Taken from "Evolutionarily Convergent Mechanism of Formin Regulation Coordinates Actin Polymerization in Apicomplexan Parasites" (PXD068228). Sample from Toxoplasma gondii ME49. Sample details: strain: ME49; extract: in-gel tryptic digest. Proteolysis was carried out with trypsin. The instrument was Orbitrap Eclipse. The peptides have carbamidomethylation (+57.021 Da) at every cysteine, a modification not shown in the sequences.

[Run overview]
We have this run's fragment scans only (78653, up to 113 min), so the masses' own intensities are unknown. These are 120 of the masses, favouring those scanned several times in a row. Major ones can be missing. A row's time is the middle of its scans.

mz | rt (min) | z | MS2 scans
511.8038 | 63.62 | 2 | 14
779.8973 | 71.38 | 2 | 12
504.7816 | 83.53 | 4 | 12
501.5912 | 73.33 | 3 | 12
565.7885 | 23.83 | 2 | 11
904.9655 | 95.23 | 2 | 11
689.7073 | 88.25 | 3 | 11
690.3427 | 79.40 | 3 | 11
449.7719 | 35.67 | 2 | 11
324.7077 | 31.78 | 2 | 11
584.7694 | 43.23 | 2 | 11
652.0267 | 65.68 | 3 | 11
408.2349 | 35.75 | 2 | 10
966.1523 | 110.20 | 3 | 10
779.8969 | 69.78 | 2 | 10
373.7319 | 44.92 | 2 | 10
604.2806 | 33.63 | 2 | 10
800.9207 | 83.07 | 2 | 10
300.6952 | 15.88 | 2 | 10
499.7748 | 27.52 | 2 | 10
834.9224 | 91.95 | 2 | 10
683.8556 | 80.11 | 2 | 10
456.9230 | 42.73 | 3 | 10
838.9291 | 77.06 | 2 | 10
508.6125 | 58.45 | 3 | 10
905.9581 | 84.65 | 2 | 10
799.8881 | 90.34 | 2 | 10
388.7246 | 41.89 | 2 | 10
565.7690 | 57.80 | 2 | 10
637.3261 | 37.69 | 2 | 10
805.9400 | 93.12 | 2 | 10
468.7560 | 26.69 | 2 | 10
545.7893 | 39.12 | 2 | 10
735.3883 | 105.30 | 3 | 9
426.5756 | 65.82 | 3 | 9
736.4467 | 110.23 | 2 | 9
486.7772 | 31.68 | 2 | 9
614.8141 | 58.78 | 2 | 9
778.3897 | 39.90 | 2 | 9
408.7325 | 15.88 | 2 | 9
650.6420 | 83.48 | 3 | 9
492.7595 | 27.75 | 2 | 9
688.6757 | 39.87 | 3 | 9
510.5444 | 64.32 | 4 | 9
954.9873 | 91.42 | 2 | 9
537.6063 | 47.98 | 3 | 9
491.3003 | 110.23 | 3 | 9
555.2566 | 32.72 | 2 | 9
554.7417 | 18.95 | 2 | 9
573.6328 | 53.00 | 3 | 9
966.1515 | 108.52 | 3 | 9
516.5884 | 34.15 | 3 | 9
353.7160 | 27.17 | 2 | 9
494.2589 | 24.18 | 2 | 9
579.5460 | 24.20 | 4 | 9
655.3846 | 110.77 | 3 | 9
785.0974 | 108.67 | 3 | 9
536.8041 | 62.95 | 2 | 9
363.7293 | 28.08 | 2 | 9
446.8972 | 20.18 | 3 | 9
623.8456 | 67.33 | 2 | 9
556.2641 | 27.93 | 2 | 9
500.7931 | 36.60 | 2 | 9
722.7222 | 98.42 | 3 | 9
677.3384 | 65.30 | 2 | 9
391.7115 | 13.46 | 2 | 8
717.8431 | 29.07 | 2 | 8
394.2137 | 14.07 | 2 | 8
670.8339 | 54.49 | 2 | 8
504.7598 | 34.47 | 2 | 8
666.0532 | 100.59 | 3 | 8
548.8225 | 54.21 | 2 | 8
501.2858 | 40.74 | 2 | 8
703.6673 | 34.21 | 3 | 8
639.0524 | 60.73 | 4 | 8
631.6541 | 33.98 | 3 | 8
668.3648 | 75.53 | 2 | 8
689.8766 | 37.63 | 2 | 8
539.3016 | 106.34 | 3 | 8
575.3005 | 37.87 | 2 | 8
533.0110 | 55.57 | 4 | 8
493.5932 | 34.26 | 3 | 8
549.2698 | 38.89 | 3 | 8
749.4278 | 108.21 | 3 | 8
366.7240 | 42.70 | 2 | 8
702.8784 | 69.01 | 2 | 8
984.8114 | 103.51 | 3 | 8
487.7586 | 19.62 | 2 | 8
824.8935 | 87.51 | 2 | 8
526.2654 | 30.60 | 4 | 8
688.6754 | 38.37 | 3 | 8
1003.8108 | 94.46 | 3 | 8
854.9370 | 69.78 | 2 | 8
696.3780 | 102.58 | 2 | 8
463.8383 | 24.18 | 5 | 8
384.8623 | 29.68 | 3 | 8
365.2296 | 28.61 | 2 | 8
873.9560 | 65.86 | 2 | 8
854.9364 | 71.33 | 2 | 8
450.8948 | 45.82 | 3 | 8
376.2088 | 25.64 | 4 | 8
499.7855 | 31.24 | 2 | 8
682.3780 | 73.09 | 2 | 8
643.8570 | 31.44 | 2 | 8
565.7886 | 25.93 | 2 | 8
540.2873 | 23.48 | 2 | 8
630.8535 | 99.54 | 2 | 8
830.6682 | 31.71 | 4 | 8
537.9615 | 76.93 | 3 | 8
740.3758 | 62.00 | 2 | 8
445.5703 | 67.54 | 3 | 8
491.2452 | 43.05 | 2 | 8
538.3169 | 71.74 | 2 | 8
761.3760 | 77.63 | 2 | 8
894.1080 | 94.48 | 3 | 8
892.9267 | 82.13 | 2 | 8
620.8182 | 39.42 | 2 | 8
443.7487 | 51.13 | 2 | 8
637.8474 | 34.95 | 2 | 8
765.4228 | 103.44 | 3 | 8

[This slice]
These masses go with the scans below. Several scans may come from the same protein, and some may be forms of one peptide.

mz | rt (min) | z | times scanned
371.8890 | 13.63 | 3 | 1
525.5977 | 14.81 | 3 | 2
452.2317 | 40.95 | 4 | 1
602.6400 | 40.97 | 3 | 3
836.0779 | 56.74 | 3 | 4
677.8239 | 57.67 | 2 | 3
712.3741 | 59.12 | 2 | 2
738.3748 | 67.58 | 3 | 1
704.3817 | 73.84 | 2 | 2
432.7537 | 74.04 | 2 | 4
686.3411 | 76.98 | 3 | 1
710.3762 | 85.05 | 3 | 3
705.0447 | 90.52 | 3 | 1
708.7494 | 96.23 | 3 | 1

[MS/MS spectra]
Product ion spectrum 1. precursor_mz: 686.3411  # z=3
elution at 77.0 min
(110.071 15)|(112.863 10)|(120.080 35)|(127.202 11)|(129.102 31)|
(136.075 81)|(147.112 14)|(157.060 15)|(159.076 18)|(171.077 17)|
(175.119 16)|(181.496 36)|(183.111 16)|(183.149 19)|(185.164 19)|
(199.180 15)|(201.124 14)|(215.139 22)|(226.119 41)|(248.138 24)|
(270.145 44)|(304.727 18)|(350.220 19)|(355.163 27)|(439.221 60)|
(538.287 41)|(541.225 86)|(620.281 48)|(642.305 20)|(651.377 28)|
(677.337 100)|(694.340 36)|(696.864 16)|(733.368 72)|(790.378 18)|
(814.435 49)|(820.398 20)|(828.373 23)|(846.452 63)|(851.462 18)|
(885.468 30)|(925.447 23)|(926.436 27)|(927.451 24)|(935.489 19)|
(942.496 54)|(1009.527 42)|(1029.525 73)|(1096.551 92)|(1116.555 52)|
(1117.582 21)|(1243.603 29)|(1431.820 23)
Suggested sequence: TSVPQEADLSSGAYLVYEK
Match probability: 99%
Fragment assignments: 129.102 y1-H2O | 136.075 immonium Y | 147.112 y1 | 171.077 b2-H2O | 270.145 b3-H2O | 355.163 internal PQE | 439.221 y3 | 538.287 y4 | 541.225 internal PQEAD | 642.305 b6 | 651.377 y5 | 814.435 y6 | 828.373 b8 | 885.468 y7 | 926.436 y17-NH3++ | 942.496 y8 | 1029.525 y9 | 1116.555 y10 | 1243.603 b13

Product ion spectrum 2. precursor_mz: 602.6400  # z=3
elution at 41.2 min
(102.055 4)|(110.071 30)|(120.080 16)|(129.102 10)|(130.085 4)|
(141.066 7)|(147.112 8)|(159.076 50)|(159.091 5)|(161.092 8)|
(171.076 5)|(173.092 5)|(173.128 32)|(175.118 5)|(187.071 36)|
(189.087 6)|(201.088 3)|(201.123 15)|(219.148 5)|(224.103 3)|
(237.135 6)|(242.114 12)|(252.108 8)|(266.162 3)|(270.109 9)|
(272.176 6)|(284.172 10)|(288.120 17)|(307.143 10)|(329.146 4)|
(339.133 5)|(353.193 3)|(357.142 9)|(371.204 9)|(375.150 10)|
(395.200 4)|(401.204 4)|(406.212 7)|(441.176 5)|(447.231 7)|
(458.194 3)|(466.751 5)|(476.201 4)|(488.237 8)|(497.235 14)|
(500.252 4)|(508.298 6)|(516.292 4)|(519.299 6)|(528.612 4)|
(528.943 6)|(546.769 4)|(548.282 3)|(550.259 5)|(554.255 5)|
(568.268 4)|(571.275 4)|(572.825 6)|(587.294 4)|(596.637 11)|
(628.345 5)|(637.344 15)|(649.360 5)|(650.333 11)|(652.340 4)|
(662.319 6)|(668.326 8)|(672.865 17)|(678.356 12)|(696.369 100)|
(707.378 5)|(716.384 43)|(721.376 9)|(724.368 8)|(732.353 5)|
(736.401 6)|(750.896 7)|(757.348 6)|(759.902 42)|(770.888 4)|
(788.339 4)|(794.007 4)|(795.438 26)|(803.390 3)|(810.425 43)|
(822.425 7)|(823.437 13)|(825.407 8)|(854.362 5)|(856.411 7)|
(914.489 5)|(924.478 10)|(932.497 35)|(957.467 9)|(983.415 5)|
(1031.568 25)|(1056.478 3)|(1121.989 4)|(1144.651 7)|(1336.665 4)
Suggested sequence: DATSSAEIVHVPVESHK
Match probability: 99%
Fragment assignments: 102.055 immonium E | 110.071 immonium H | 129.102 y1-H2O | 130.085 y1-NH3 | 147.112 y1 | 159.076 a2 | 161.092 internal TS-CO | 171.076 internal TS-H2O | 173.092 internal AT | 187.071 b2 | 189.087 internal TS | 201.088 internal AE | 237.135 internal VH | 242.114 y4-NH3++ | 266.162 y2-H2O | 270.109 b3-H2O | 284.172 y2 | 288.120 b3 | 353.193 y3-H2O | 357.142 b4-H2O | 371.204 y3 | 375.150 b4 | 401.204 internal SAEI | 466.751 y8++ | 497.235 b10-H2O++ | 500.252 y4 | 516.292 y9++ | 546.769 b11-H2O++ | 550.259 internal PVESH | 572.825 y10++ | 596.637 precursor-H2O+++ | 628.345 y11-H2O++ | 637.344 y11++ | 672.865 y12++ | 678.356 y6-H2O | 696.369 y6 | 707.378 y13-H2O++ | 716.384 y13++ | 750.896 y14-H2O++ | 757.348 b8-H2O | 759.902 y14++ | 795.438 y7 | 810.425 y15++ | 856.411 b9-H2O | 914.489 y8-H2O | 932.497 y8 | 1031.568 y9 | 1144.651 y10

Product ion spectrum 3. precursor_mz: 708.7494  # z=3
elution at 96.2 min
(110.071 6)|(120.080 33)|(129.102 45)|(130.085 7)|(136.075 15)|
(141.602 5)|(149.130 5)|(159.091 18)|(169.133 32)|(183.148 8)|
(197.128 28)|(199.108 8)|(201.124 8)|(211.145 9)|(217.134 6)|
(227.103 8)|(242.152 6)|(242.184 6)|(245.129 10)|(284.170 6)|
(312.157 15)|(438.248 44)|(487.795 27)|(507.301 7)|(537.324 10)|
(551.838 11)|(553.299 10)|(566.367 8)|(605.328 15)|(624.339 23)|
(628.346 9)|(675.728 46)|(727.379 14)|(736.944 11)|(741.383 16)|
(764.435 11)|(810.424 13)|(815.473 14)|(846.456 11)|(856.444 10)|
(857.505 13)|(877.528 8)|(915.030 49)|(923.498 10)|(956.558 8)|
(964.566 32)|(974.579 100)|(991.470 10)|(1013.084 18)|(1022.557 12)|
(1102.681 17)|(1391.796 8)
Suggested sequence: VPVDGALAWLKPLVQVPGHK
Match probability: 99%
Fragment assignments: 110.071 immonium H | 129.102 y1-H2O | 130.085 y1-NH3 | 159.091 immonium W | 169.133 a2 | 183.148 internal PL-CO | 197.128 b2 | 211.145 internal PL | 242.152 internal GAL | 284.170 y2 | 312.157 internal PVD | 438.248 y4 | 487.795 y9++ | 537.324 y5 | 551.838 y10++ | 553.299 internal PVDGAL | 675.728 y19+++ | 736.944 y13++ | 764.435 y7 | 857.505 y16++ | 877.528 y8 | 915.030 y17++ | 964.566 y18++ | 974.579 y9 | 1013.084 y19++ | 1022.557 b10 | 1102.681 y10

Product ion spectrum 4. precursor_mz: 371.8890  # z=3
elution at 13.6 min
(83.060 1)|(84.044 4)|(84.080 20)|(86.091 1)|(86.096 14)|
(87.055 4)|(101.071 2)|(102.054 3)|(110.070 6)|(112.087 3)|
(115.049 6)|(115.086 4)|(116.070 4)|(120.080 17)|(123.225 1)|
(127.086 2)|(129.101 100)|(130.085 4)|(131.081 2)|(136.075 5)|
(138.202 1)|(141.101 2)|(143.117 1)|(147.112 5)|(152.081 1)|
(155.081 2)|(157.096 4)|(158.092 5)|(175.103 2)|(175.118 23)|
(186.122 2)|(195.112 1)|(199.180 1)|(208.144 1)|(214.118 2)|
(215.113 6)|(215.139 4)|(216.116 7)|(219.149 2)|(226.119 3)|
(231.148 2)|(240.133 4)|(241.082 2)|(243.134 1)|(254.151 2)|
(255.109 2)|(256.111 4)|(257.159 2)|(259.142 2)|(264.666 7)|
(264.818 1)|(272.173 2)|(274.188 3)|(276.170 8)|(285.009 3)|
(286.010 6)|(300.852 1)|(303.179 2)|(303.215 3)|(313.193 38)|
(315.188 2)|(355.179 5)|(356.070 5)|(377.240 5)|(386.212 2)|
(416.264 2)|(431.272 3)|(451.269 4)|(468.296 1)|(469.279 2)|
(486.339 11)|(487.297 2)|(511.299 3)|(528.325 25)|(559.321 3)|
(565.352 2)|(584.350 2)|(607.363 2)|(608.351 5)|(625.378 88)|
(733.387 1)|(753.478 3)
Suggested sequence: GGVFKPPQKR
Match probability: 99%
Fragment assignments: 84.044 immonium Q-NH3 | 84.080 immonium K-NH3 | 87.055 a2 | 101.071 immonium Q | 112.087 immonium R-NH3 | 115.049 b2 | 120.080 immonium F | 129.101 internal GV-CO | 157.096 internal GV | 158.092 y1-NH3 | 175.118 y1 | 186.122 a3 | 195.112 internal PP | 214.118 b3 | 226.119 internal PQ | 257.159 internal QK | 264.666 y4++ | 276.170 internal FK | 300.852 y7+++ | 303.215 y2 | 313.193 y5++ | 377.240 y6++ | 431.272 y3 | 451.269 internal KPPQ | 511.299 y4-NH3 | 528.325 y4 | 608.351 y5-NH3 | 625.378 y5 | 753.478 y6

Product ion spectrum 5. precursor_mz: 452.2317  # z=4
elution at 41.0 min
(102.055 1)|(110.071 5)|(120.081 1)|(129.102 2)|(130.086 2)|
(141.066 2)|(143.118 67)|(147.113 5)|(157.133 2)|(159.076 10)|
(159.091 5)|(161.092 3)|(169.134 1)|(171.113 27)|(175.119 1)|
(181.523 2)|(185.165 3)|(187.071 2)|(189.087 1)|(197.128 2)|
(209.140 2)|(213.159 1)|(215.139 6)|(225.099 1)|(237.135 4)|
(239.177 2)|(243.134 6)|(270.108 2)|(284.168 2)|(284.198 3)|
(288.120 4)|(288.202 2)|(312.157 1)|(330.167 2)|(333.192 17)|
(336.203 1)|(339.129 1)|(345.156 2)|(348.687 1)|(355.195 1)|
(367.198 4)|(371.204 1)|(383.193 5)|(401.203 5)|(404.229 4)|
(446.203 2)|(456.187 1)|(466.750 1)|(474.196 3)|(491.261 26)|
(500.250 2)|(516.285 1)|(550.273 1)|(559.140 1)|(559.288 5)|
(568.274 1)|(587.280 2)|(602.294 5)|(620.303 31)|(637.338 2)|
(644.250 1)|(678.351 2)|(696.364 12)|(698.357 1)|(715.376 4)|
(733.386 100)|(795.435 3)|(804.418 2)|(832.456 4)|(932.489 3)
The same neutral mass as scan 2, at another charge and at about the same time. Recurring here: scan 2's y2, y3, y4, y6, y7, y8, y8++ and y9++.
Suggested sequence: DATSSAEIVHVPVESHK
Match probability: 90%
Fragment assignments: 102.055 immonium E | 110.071 immonium H | 129.102 y1-H2O | 130.086 y1-NH3 | 147.113 y1 | 159.076 a2 | 187.071 b2 | 270.108 b3-H2O | 284.168 y2 | 288.120 b3 | 348.687 y6++ | 371.204 y3 | 466.750 y8++ | 500.250 y4 | 516.285 y9++ | 644.250 b7-H2O | 678.351 y6-H2O | 696.364 y6 | 795.435 y7 | 932.489 y8
Probable co-eluting peptide: AVLESAWK, charge 2, m/z 452.25; its peaks: 171.113 b2 | 284.198 b3 | 333.192 y2 | 404.229 y3 | 491.261 y4 | 620.303 y5 | 733.386 y6 | 832.456 y7

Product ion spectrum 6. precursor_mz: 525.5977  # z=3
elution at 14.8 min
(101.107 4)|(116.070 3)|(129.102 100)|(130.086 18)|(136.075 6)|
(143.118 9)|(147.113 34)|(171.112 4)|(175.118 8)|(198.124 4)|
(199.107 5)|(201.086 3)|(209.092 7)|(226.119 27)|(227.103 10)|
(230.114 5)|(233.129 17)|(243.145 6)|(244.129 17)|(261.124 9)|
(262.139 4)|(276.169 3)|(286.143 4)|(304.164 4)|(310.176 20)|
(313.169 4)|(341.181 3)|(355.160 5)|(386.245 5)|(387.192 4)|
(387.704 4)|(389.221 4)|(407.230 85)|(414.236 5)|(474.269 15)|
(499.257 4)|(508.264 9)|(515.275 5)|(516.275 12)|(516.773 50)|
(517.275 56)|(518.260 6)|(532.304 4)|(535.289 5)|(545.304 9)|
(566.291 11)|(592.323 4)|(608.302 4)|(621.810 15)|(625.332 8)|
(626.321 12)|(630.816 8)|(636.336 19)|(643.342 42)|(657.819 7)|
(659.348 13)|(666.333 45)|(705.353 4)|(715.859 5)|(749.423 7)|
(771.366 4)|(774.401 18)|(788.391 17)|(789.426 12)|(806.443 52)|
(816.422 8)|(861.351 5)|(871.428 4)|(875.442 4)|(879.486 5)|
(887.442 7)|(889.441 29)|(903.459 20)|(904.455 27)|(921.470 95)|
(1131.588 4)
Suggested sequence: GSVAENKTENAGIER
Match probability: 99%
Fragment assignments: 101.107 immonium K | 175.118 y1 | 226.119 b3-H2O | 244.129 b3 | 304.164 y2 | 474.269 y4 | 545.304 y5 | 566.291 y10++ | 621.810 y11-H2O++ | 630.816 y11++ | 657.819 y12-NH3++ | 659.348 y6 | 666.333 y12++ | 715.859 y13++ | 771.366 y7-NH3 | 788.391 y7 | 871.428 y8-H2O | 889.441 y8 | 1131.588 y10

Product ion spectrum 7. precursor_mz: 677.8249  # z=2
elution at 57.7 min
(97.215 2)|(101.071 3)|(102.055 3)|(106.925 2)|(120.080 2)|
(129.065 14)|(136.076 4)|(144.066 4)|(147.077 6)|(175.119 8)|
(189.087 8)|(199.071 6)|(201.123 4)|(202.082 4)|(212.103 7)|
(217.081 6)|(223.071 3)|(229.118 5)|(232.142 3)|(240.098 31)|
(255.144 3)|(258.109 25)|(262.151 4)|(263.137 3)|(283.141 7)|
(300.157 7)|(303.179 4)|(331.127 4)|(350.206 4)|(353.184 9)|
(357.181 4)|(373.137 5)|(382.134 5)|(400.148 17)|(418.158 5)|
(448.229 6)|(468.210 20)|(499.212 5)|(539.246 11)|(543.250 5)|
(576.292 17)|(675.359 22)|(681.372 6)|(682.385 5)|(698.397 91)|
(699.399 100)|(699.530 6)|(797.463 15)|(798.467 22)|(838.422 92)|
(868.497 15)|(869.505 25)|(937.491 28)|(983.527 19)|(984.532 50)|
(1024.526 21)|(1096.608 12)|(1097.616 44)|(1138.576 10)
Suggested sequence: DTNSVYVQWSR
Match probability: 99%
Fragment assignments: 101.071 immonium Q | 136.076 immonium Y | 175.119 y1 | 189.087 a2 | 199.071 b2-H2O | 217.081 b2 | 262.151 y2 | 331.127 b3 | 400.148 b4-H2O | 418.158 b4 | 448.229 y3 | 499.212 b5-H2O | 576.292 y4 | 675.359 y5 | 838.422 y6 | 937.491 y7 | 1024.526 y8 | 1138.576 y9
Probable co-eluting peptide: EQIDAVPNALAGR, charge 2, m/z 677.36; its peaks: 232.142 y2 | 258.109 b2 | 303.179 y3 | 698.397 y7 | 797.463 y8 | 868.497 y9 | 983.527 y10 | 1096.608 y11

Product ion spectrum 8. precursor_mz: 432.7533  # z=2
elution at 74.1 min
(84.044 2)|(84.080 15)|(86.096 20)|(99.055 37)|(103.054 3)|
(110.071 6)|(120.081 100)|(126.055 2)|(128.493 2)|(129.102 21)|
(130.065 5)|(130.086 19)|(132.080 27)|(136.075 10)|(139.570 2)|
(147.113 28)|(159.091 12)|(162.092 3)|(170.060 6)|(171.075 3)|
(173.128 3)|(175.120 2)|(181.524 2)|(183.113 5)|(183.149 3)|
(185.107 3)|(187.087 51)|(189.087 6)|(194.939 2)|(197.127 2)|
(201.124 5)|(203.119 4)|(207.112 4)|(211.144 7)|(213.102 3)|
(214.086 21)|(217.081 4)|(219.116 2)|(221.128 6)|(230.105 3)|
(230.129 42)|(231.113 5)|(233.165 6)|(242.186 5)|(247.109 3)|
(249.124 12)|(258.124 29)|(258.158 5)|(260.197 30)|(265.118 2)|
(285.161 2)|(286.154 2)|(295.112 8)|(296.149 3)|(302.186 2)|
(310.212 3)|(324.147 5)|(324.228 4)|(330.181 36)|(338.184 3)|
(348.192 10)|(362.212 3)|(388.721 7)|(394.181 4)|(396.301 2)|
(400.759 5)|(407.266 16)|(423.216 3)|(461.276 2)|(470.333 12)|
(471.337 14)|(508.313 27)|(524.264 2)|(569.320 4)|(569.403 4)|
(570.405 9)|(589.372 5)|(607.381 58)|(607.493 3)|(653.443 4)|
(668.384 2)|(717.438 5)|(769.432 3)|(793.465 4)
Suggested sequence: AWVTFLK
Match probability: 99%
Fragment assignments: 84.080 immonium K-NH3 | 86.096 immonium L/I | 120.081 immonium F | 129.102 y1-H2O | 130.086 y1-NH3 | 147.113 y1 | 159.091 immonium W | 173.128 internal VT-CO | 183.113 internal VT-H2O | 201.124 internal VT | 221.128 internal TF-CO | 230.129 a2 | 231.113 internal TF-H2O | 242.186 y2-H2O | 249.124 internal TF | 258.124 b2 | 258.158 internal WV-CO | 260.197 y2 | 286.154 internal WV | 330.181 internal VTF-H2O | 348.192 internal VTF | 388.721 y6-NH3++ | 407.266 y3 | 461.276 internal VTFL | 508.313 y4 | 589.372 y5-H2O | 607.381 y5 | 793.465 y6

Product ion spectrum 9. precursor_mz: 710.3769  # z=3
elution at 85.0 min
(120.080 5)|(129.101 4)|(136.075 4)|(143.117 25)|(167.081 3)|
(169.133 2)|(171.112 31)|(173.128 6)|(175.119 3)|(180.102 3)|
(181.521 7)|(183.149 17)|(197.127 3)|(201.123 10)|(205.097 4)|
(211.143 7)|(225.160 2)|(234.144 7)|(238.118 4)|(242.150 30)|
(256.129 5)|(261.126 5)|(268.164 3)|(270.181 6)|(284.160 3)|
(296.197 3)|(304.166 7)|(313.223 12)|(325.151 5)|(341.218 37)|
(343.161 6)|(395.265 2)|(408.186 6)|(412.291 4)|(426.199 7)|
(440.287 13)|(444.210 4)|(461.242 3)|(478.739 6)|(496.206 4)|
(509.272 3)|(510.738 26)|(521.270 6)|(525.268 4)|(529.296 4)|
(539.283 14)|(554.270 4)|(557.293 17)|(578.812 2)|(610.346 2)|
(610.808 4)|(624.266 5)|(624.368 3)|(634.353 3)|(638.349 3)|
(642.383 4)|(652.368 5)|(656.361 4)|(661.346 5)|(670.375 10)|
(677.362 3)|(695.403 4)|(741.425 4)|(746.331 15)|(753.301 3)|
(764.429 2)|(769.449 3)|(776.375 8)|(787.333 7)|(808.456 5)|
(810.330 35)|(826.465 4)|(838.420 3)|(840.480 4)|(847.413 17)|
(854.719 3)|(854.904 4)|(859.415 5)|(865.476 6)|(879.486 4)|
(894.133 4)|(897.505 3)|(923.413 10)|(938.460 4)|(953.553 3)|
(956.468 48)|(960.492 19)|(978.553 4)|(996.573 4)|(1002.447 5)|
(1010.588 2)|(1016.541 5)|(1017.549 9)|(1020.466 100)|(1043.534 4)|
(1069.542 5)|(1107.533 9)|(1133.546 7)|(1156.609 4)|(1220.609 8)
Suggested sequence: AVAVVPSASTLIPIGEQM(ox)DSK
Match probability: 99%
Fragment assignments: 129.101 y1-H2O | 143.117 a2 | 169.133 internal VP-CO | 171.112 b2 | 183.149 internal IP-CO | 197.127 internal VP | 211.143 internal IP | 234.144 y2 | 238.118 internal PSA-H2O | 242.150 b3 | 256.129 internal PSA | 268.164 internal PIG | 270.181 internal VAV | 284.160 internal VPS | 296.197 internal VVP | 313.223 a4 | 341.218 b4 | 343.161 internal PSAS | 412.291 a5 | 440.287 b5 | 444.210 internal PSAST | 478.739 y9-CH4SO++ | 496.206 y4 | 510.738 y9++ | 525.268 internal PIGEQ | 557.293 internal PSASTL | 624.266 y5 | 624.368 b7 | 695.403 b8 | 746.331 y7-CH4SO | 753.301 y6 | 764.429 b9-H2O | 810.330 y7 | 859.415 y8-CH4SO | 865.476 b10-H2O | 923.413 y8 | 956.468 y9-CH4SO | 978.553 b11-H2O | 996.573 b11 | 1002.447 y9-H2O | 1020.466 y9 | 1133.546 y10

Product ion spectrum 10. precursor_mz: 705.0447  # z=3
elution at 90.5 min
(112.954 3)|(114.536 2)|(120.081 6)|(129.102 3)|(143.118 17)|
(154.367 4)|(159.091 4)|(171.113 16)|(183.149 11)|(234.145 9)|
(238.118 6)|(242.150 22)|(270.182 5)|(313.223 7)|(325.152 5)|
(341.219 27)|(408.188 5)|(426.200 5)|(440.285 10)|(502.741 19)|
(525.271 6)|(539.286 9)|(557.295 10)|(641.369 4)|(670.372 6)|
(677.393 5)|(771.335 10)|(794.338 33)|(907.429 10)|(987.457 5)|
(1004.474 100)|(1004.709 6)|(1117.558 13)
Relative to scan 9, this peptide measures about 16.00 Da lighter. The peaks in common include that scan's b2, b3, b4, b5 and y2. Shifted by that mass, divided by the ion's charge: that scan's y7 to 794.338, y8 to 907.429, y9 to 1004.474, y9++ to 502.741, y10 to 1117.558.
Suggested sequence: AVAVVPSASTLIPIGEQMDSK
Match probability: 90%
Fragment assignments: 129.102 y1-H2O | 143.118 a2 | 171.113 b2 | 234.145 y2 | 242.150 b3 | 270.182 internal VAV | 313.223 a4 | 341.219 b4 | 440.285 b5 | 502.741 y9++ | 525.271 internal PIGEQ | 557.295 internal PSASTL | 677.393 b8-H2O | 794.338 y7 | 907.429 y8 | 987.457 y9-NH3 | 1004.474 y9 | 1117.558 y10

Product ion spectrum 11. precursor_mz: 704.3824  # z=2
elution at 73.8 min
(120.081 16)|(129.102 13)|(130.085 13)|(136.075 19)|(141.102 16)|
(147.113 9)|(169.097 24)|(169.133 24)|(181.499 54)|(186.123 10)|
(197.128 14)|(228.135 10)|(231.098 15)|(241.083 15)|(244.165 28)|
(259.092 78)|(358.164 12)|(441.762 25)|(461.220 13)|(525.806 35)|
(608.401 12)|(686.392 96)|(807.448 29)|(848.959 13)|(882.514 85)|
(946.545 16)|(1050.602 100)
Suggested sequence: EEVPAPVPMTLPK
Match probability: 99%
Fragment assignments: 129.102 y1-H2O | 130.085 y1-NH3 | 141.102 internal PA-CO | 147.113 y1 | 169.097 internal PA | 169.133 internal VP-CO | 197.128 internal VP | 231.098 a2 | 241.083 b2-H2O | 244.165 y2 | 259.092 b2 | 358.164 b3 | 441.762 y8++ | 525.806 y10++ | 686.392 y6 | 882.514 y8 | 1050.602 y10

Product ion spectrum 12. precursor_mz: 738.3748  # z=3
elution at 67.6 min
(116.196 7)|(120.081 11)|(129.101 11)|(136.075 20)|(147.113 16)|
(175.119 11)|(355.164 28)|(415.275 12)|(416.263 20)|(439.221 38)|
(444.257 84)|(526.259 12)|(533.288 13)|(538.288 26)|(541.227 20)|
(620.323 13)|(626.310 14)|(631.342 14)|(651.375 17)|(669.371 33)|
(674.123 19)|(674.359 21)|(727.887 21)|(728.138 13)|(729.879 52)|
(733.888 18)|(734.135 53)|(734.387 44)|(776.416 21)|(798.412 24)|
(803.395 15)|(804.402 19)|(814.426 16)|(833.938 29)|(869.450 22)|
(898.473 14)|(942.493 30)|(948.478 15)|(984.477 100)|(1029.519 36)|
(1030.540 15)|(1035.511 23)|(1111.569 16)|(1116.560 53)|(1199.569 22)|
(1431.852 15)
Against scan 1, this peptide measures about 156.10 Da heavier. The peaks in common include that scan's y1, y3, y4, y5, y8, y9 and y10. Shifted by that mass: scan 1's b6 to 798.412 (b7 here), b8 to 984.477 (b9 here).
Suggested sequence: RTSVPQEADLSSGAYLVYEK
Match probability: 99%
Fragment assignments: 129.101 y1-H2O | 136.075 immonium Y | 147.113 y1 | 355.164 internal PQE | 416.263 a4 | 439.221 y3 | 444.257 b4 | 538.288 y4 | 541.227 internal PQEAD | 651.375 y5 | 669.371 b6 | 798.412 b7 | 869.450 b8 | 942.493 y8 | 984.477 b9 | 1029.519 y9 | 1116.560 y10

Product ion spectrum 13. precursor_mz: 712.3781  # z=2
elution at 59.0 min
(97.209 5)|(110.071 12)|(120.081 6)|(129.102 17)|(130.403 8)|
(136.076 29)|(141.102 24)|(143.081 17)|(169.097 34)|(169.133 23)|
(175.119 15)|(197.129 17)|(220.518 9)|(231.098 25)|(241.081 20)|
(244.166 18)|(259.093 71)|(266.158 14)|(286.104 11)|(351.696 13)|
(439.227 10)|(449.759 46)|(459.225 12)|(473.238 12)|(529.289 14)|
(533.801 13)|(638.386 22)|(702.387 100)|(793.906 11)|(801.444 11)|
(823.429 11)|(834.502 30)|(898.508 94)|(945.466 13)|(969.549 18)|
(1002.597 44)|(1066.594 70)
Against scan 11, the neutral mass is about 15.99 Da heavier. Recurring here: scan 11's b2 and y2. Moved by the same mass, divided by the ion's charge: scan 11's y6 to 702.387, y8 to 898.508, y8++ to 449.759, y10 to 1066.594, y10++ to 533.801.
Suggested sequence: EEVPAPVPM(ox)TLPK
Match probability: 99%
Fragment assignments: 129.102 y1-H2O | 141.102 internal PA-CO | 169.097 internal PA | 169.133 internal VP-CO | 197.129 internal VP | 231.098 a2 | 241.081 b2-H2O | 244.166 y2 | 259.093 b2 | 351.696 y6++ | 449.759 y8++ | 459.225 internal PM(ox)TL | 533.801 y10++ | 638.386 y6-CH4SO | 702.387 y6 | 801.444 y7 | 898.508 y8 | 969.549 y9 | 1002.597 y10-CH4SO | 1066.594 y10

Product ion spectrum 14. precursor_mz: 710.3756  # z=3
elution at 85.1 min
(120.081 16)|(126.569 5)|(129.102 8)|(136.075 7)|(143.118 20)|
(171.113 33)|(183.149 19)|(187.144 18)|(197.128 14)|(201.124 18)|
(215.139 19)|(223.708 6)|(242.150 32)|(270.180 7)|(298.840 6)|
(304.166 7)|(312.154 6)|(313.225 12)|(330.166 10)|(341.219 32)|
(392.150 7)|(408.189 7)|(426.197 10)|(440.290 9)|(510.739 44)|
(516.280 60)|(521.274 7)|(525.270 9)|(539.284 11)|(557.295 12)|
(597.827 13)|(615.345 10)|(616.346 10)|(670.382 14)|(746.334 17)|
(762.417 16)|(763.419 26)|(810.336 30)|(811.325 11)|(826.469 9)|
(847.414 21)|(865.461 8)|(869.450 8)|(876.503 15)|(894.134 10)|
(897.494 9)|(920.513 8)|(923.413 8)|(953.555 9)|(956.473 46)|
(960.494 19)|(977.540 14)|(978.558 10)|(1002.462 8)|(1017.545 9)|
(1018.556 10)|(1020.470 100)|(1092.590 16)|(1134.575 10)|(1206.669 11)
The same precursor as scan 9 and at about the same time. The peaks in common include scan 9's b2, b3, b4, b5, y7, y8, y9 and y9++.
Suggested sequence: AVAVVPSASTLIPIGEQM(ox)DSK
Match probability: 90%
Fragment assignments: 129.102 y1-H2O | 143.118 a2 | 171.113 b2 | 242.150 b3 | 270.180 internal VAV | 313.225 a4 | 341.219 b4 | 440.290 b5 | 510.739 y9++ | 525.270 internal PIGEQ | 557.295 internal PSASTL | 746.334 y7-CH4SO | 810.336 y7 | 923.413 y8 | 956.473 y9-CH4SO | 978.558 b11-H2O | 1002.462 y9-H2O | 1020.470 y9

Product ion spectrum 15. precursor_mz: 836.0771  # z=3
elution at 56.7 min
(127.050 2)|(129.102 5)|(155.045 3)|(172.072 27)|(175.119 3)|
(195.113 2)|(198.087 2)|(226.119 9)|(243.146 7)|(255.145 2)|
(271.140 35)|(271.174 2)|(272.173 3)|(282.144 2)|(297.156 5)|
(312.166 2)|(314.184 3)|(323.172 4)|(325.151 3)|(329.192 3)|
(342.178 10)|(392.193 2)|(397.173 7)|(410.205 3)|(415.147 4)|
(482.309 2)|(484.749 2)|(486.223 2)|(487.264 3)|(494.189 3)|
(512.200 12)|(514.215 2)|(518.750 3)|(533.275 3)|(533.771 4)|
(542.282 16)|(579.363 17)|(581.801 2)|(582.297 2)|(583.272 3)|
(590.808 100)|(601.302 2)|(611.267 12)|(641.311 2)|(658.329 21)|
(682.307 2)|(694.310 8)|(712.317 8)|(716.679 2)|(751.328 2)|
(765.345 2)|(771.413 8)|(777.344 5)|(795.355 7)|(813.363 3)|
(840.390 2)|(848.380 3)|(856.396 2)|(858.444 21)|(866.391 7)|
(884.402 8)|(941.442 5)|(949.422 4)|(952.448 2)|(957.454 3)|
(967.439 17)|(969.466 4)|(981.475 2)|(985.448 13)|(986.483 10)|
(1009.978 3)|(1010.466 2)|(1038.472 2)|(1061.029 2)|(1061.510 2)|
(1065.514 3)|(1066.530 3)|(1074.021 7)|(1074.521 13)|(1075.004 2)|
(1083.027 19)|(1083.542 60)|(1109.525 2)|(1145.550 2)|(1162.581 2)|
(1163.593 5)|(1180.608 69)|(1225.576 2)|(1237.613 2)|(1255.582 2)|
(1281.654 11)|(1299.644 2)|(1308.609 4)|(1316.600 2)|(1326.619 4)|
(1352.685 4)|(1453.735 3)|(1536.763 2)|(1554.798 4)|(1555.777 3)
Suggested sequence: GNVAPPSDDVTTATPPQSIGNSAGPR
Match probability: 99%
Fragment assignments: 155.045 b2-NH3 | 172.072 b2 | 175.119 y1 | 195.113 internal PP | 226.119 internal PQ | 243.146 a3 | 255.145 y2-NH3 | 271.140 b3 | 272.173 y2 | 282.144 internal PPS | 312.166 y3-NH3 | 314.184 a4 | 323.172 internal PPQ | 325.151 b4-NH3 | 329.192 y3 | 342.178 b4 | 397.173 internal PPSD | 410.205 internal PPQS | 415.147 internal PSDD | 484.749 y10-H2O++ | 487.264 y5 | 512.200 internal PPSDD | 514.215 internal PSDDV | 533.275 y11-H2O++ | 533.771 y11-NH3++ | 542.282 y11++ | 581.801 y12-H2O++ | 582.297 y12-NH3++ | 590.808 y12++ | 601.302 y6 | 611.267 internal PPSDDV | 658.329 y7 | 771.413 y8 | 858.444 y9 | 952.448 b10 | 969.466 y10-NH3 | 1066.530 y11-NH3 | 1074.021 y22-H2O++ | 1074.521 y22-NH3++ | 1083.027 y22++ | 1163.593 y12-NH3 | 1180.608 y12 | 1225.576 b13 | 1281.654 y13 | 1308.609 b14-H2O | 1326.619 b14 | 1352.685 y14 | 1453.735 y15 | 1536.763 y16-H2O | 1554.798 y16

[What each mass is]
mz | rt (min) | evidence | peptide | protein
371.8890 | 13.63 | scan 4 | GGVFKPPQKR | Immune mapped protein 2 N-terminal domain-containing protein (A0A125YPB5)
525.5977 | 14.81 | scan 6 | GSVAENKTENAGIER | Immune mapped protein 2 N-terminal domain-containing protein (A0A125YPB5)
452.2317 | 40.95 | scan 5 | DATSSAEIVHVPVESHK | Immune mapped protein 2 N-terminal domain-containing protein (A0A125YPB5)
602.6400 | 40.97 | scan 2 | DATSSAEIVHVPVESHK | Immune mapped protein 2 N-terminal domain-containing protein (A0A125YPB5)
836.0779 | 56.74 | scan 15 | GNVAPPSDDVTTATPPQSIGNSAGPR | Immune mapped protein 2 N-terminal domain-containing protein (A0A125YPB5)
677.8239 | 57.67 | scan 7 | DTNSVYVQWSR | Immune mapped protein 2 N-terminal domain-containing protein (A0A125YPB5)
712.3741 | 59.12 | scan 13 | EEVPAPVPM(ox)TLPK | Immune mapped protein 2 N-terminal domain-containing protein (A0A125YPB5)
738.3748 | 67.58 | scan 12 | RTSVPQEADLSSGAYLVYEK | Immune mapped protein 2 N-terminal domain-containing protein (A0A125YPB5)
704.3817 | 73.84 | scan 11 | EEVPAPVPMTLPK | Immune mapped protein 2 N-terminal domain-containing protein (A0A125YPB5)
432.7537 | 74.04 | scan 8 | AWVTFLK | Immune mapped protein 2 N-terminal domain-containing protein (A0A125YPB5)
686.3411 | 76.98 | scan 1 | TSVPQEADLSSGAYLVYEK | Immune mapped protein 2 N-terminal domain-containing protein (A0A125YPB5)
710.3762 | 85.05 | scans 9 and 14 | AVAVVPSASTLIPIGEQM(ox)DSK | Immune mapped protein 2 N-terminal domain-containing protein (A0A125YPB5)
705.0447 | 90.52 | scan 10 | AVAVVPSASTLIPIGEQMDSK | Immune mapped protein 2 N-terminal domain-containing protein (A0A125YPB5)
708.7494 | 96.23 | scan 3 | VPVDGALAWLKPLVQVPGHK | Immune mapped protein 2 N-terminal domain-containing protein (A0A125YPB5)

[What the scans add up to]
- Scans 1, 2, 3, 4, 5, 6, 7, 8, 9, 10, 11, 12, 13, 14 and 15: 11 peptides of Immune mapped protein 2 N-terminal domain-containing protein (TGME49_255420, A0A125YPB5). These scans cover residues 11-68, 73-95, 101-151, 174-180 and 238-258 of its 278 residues.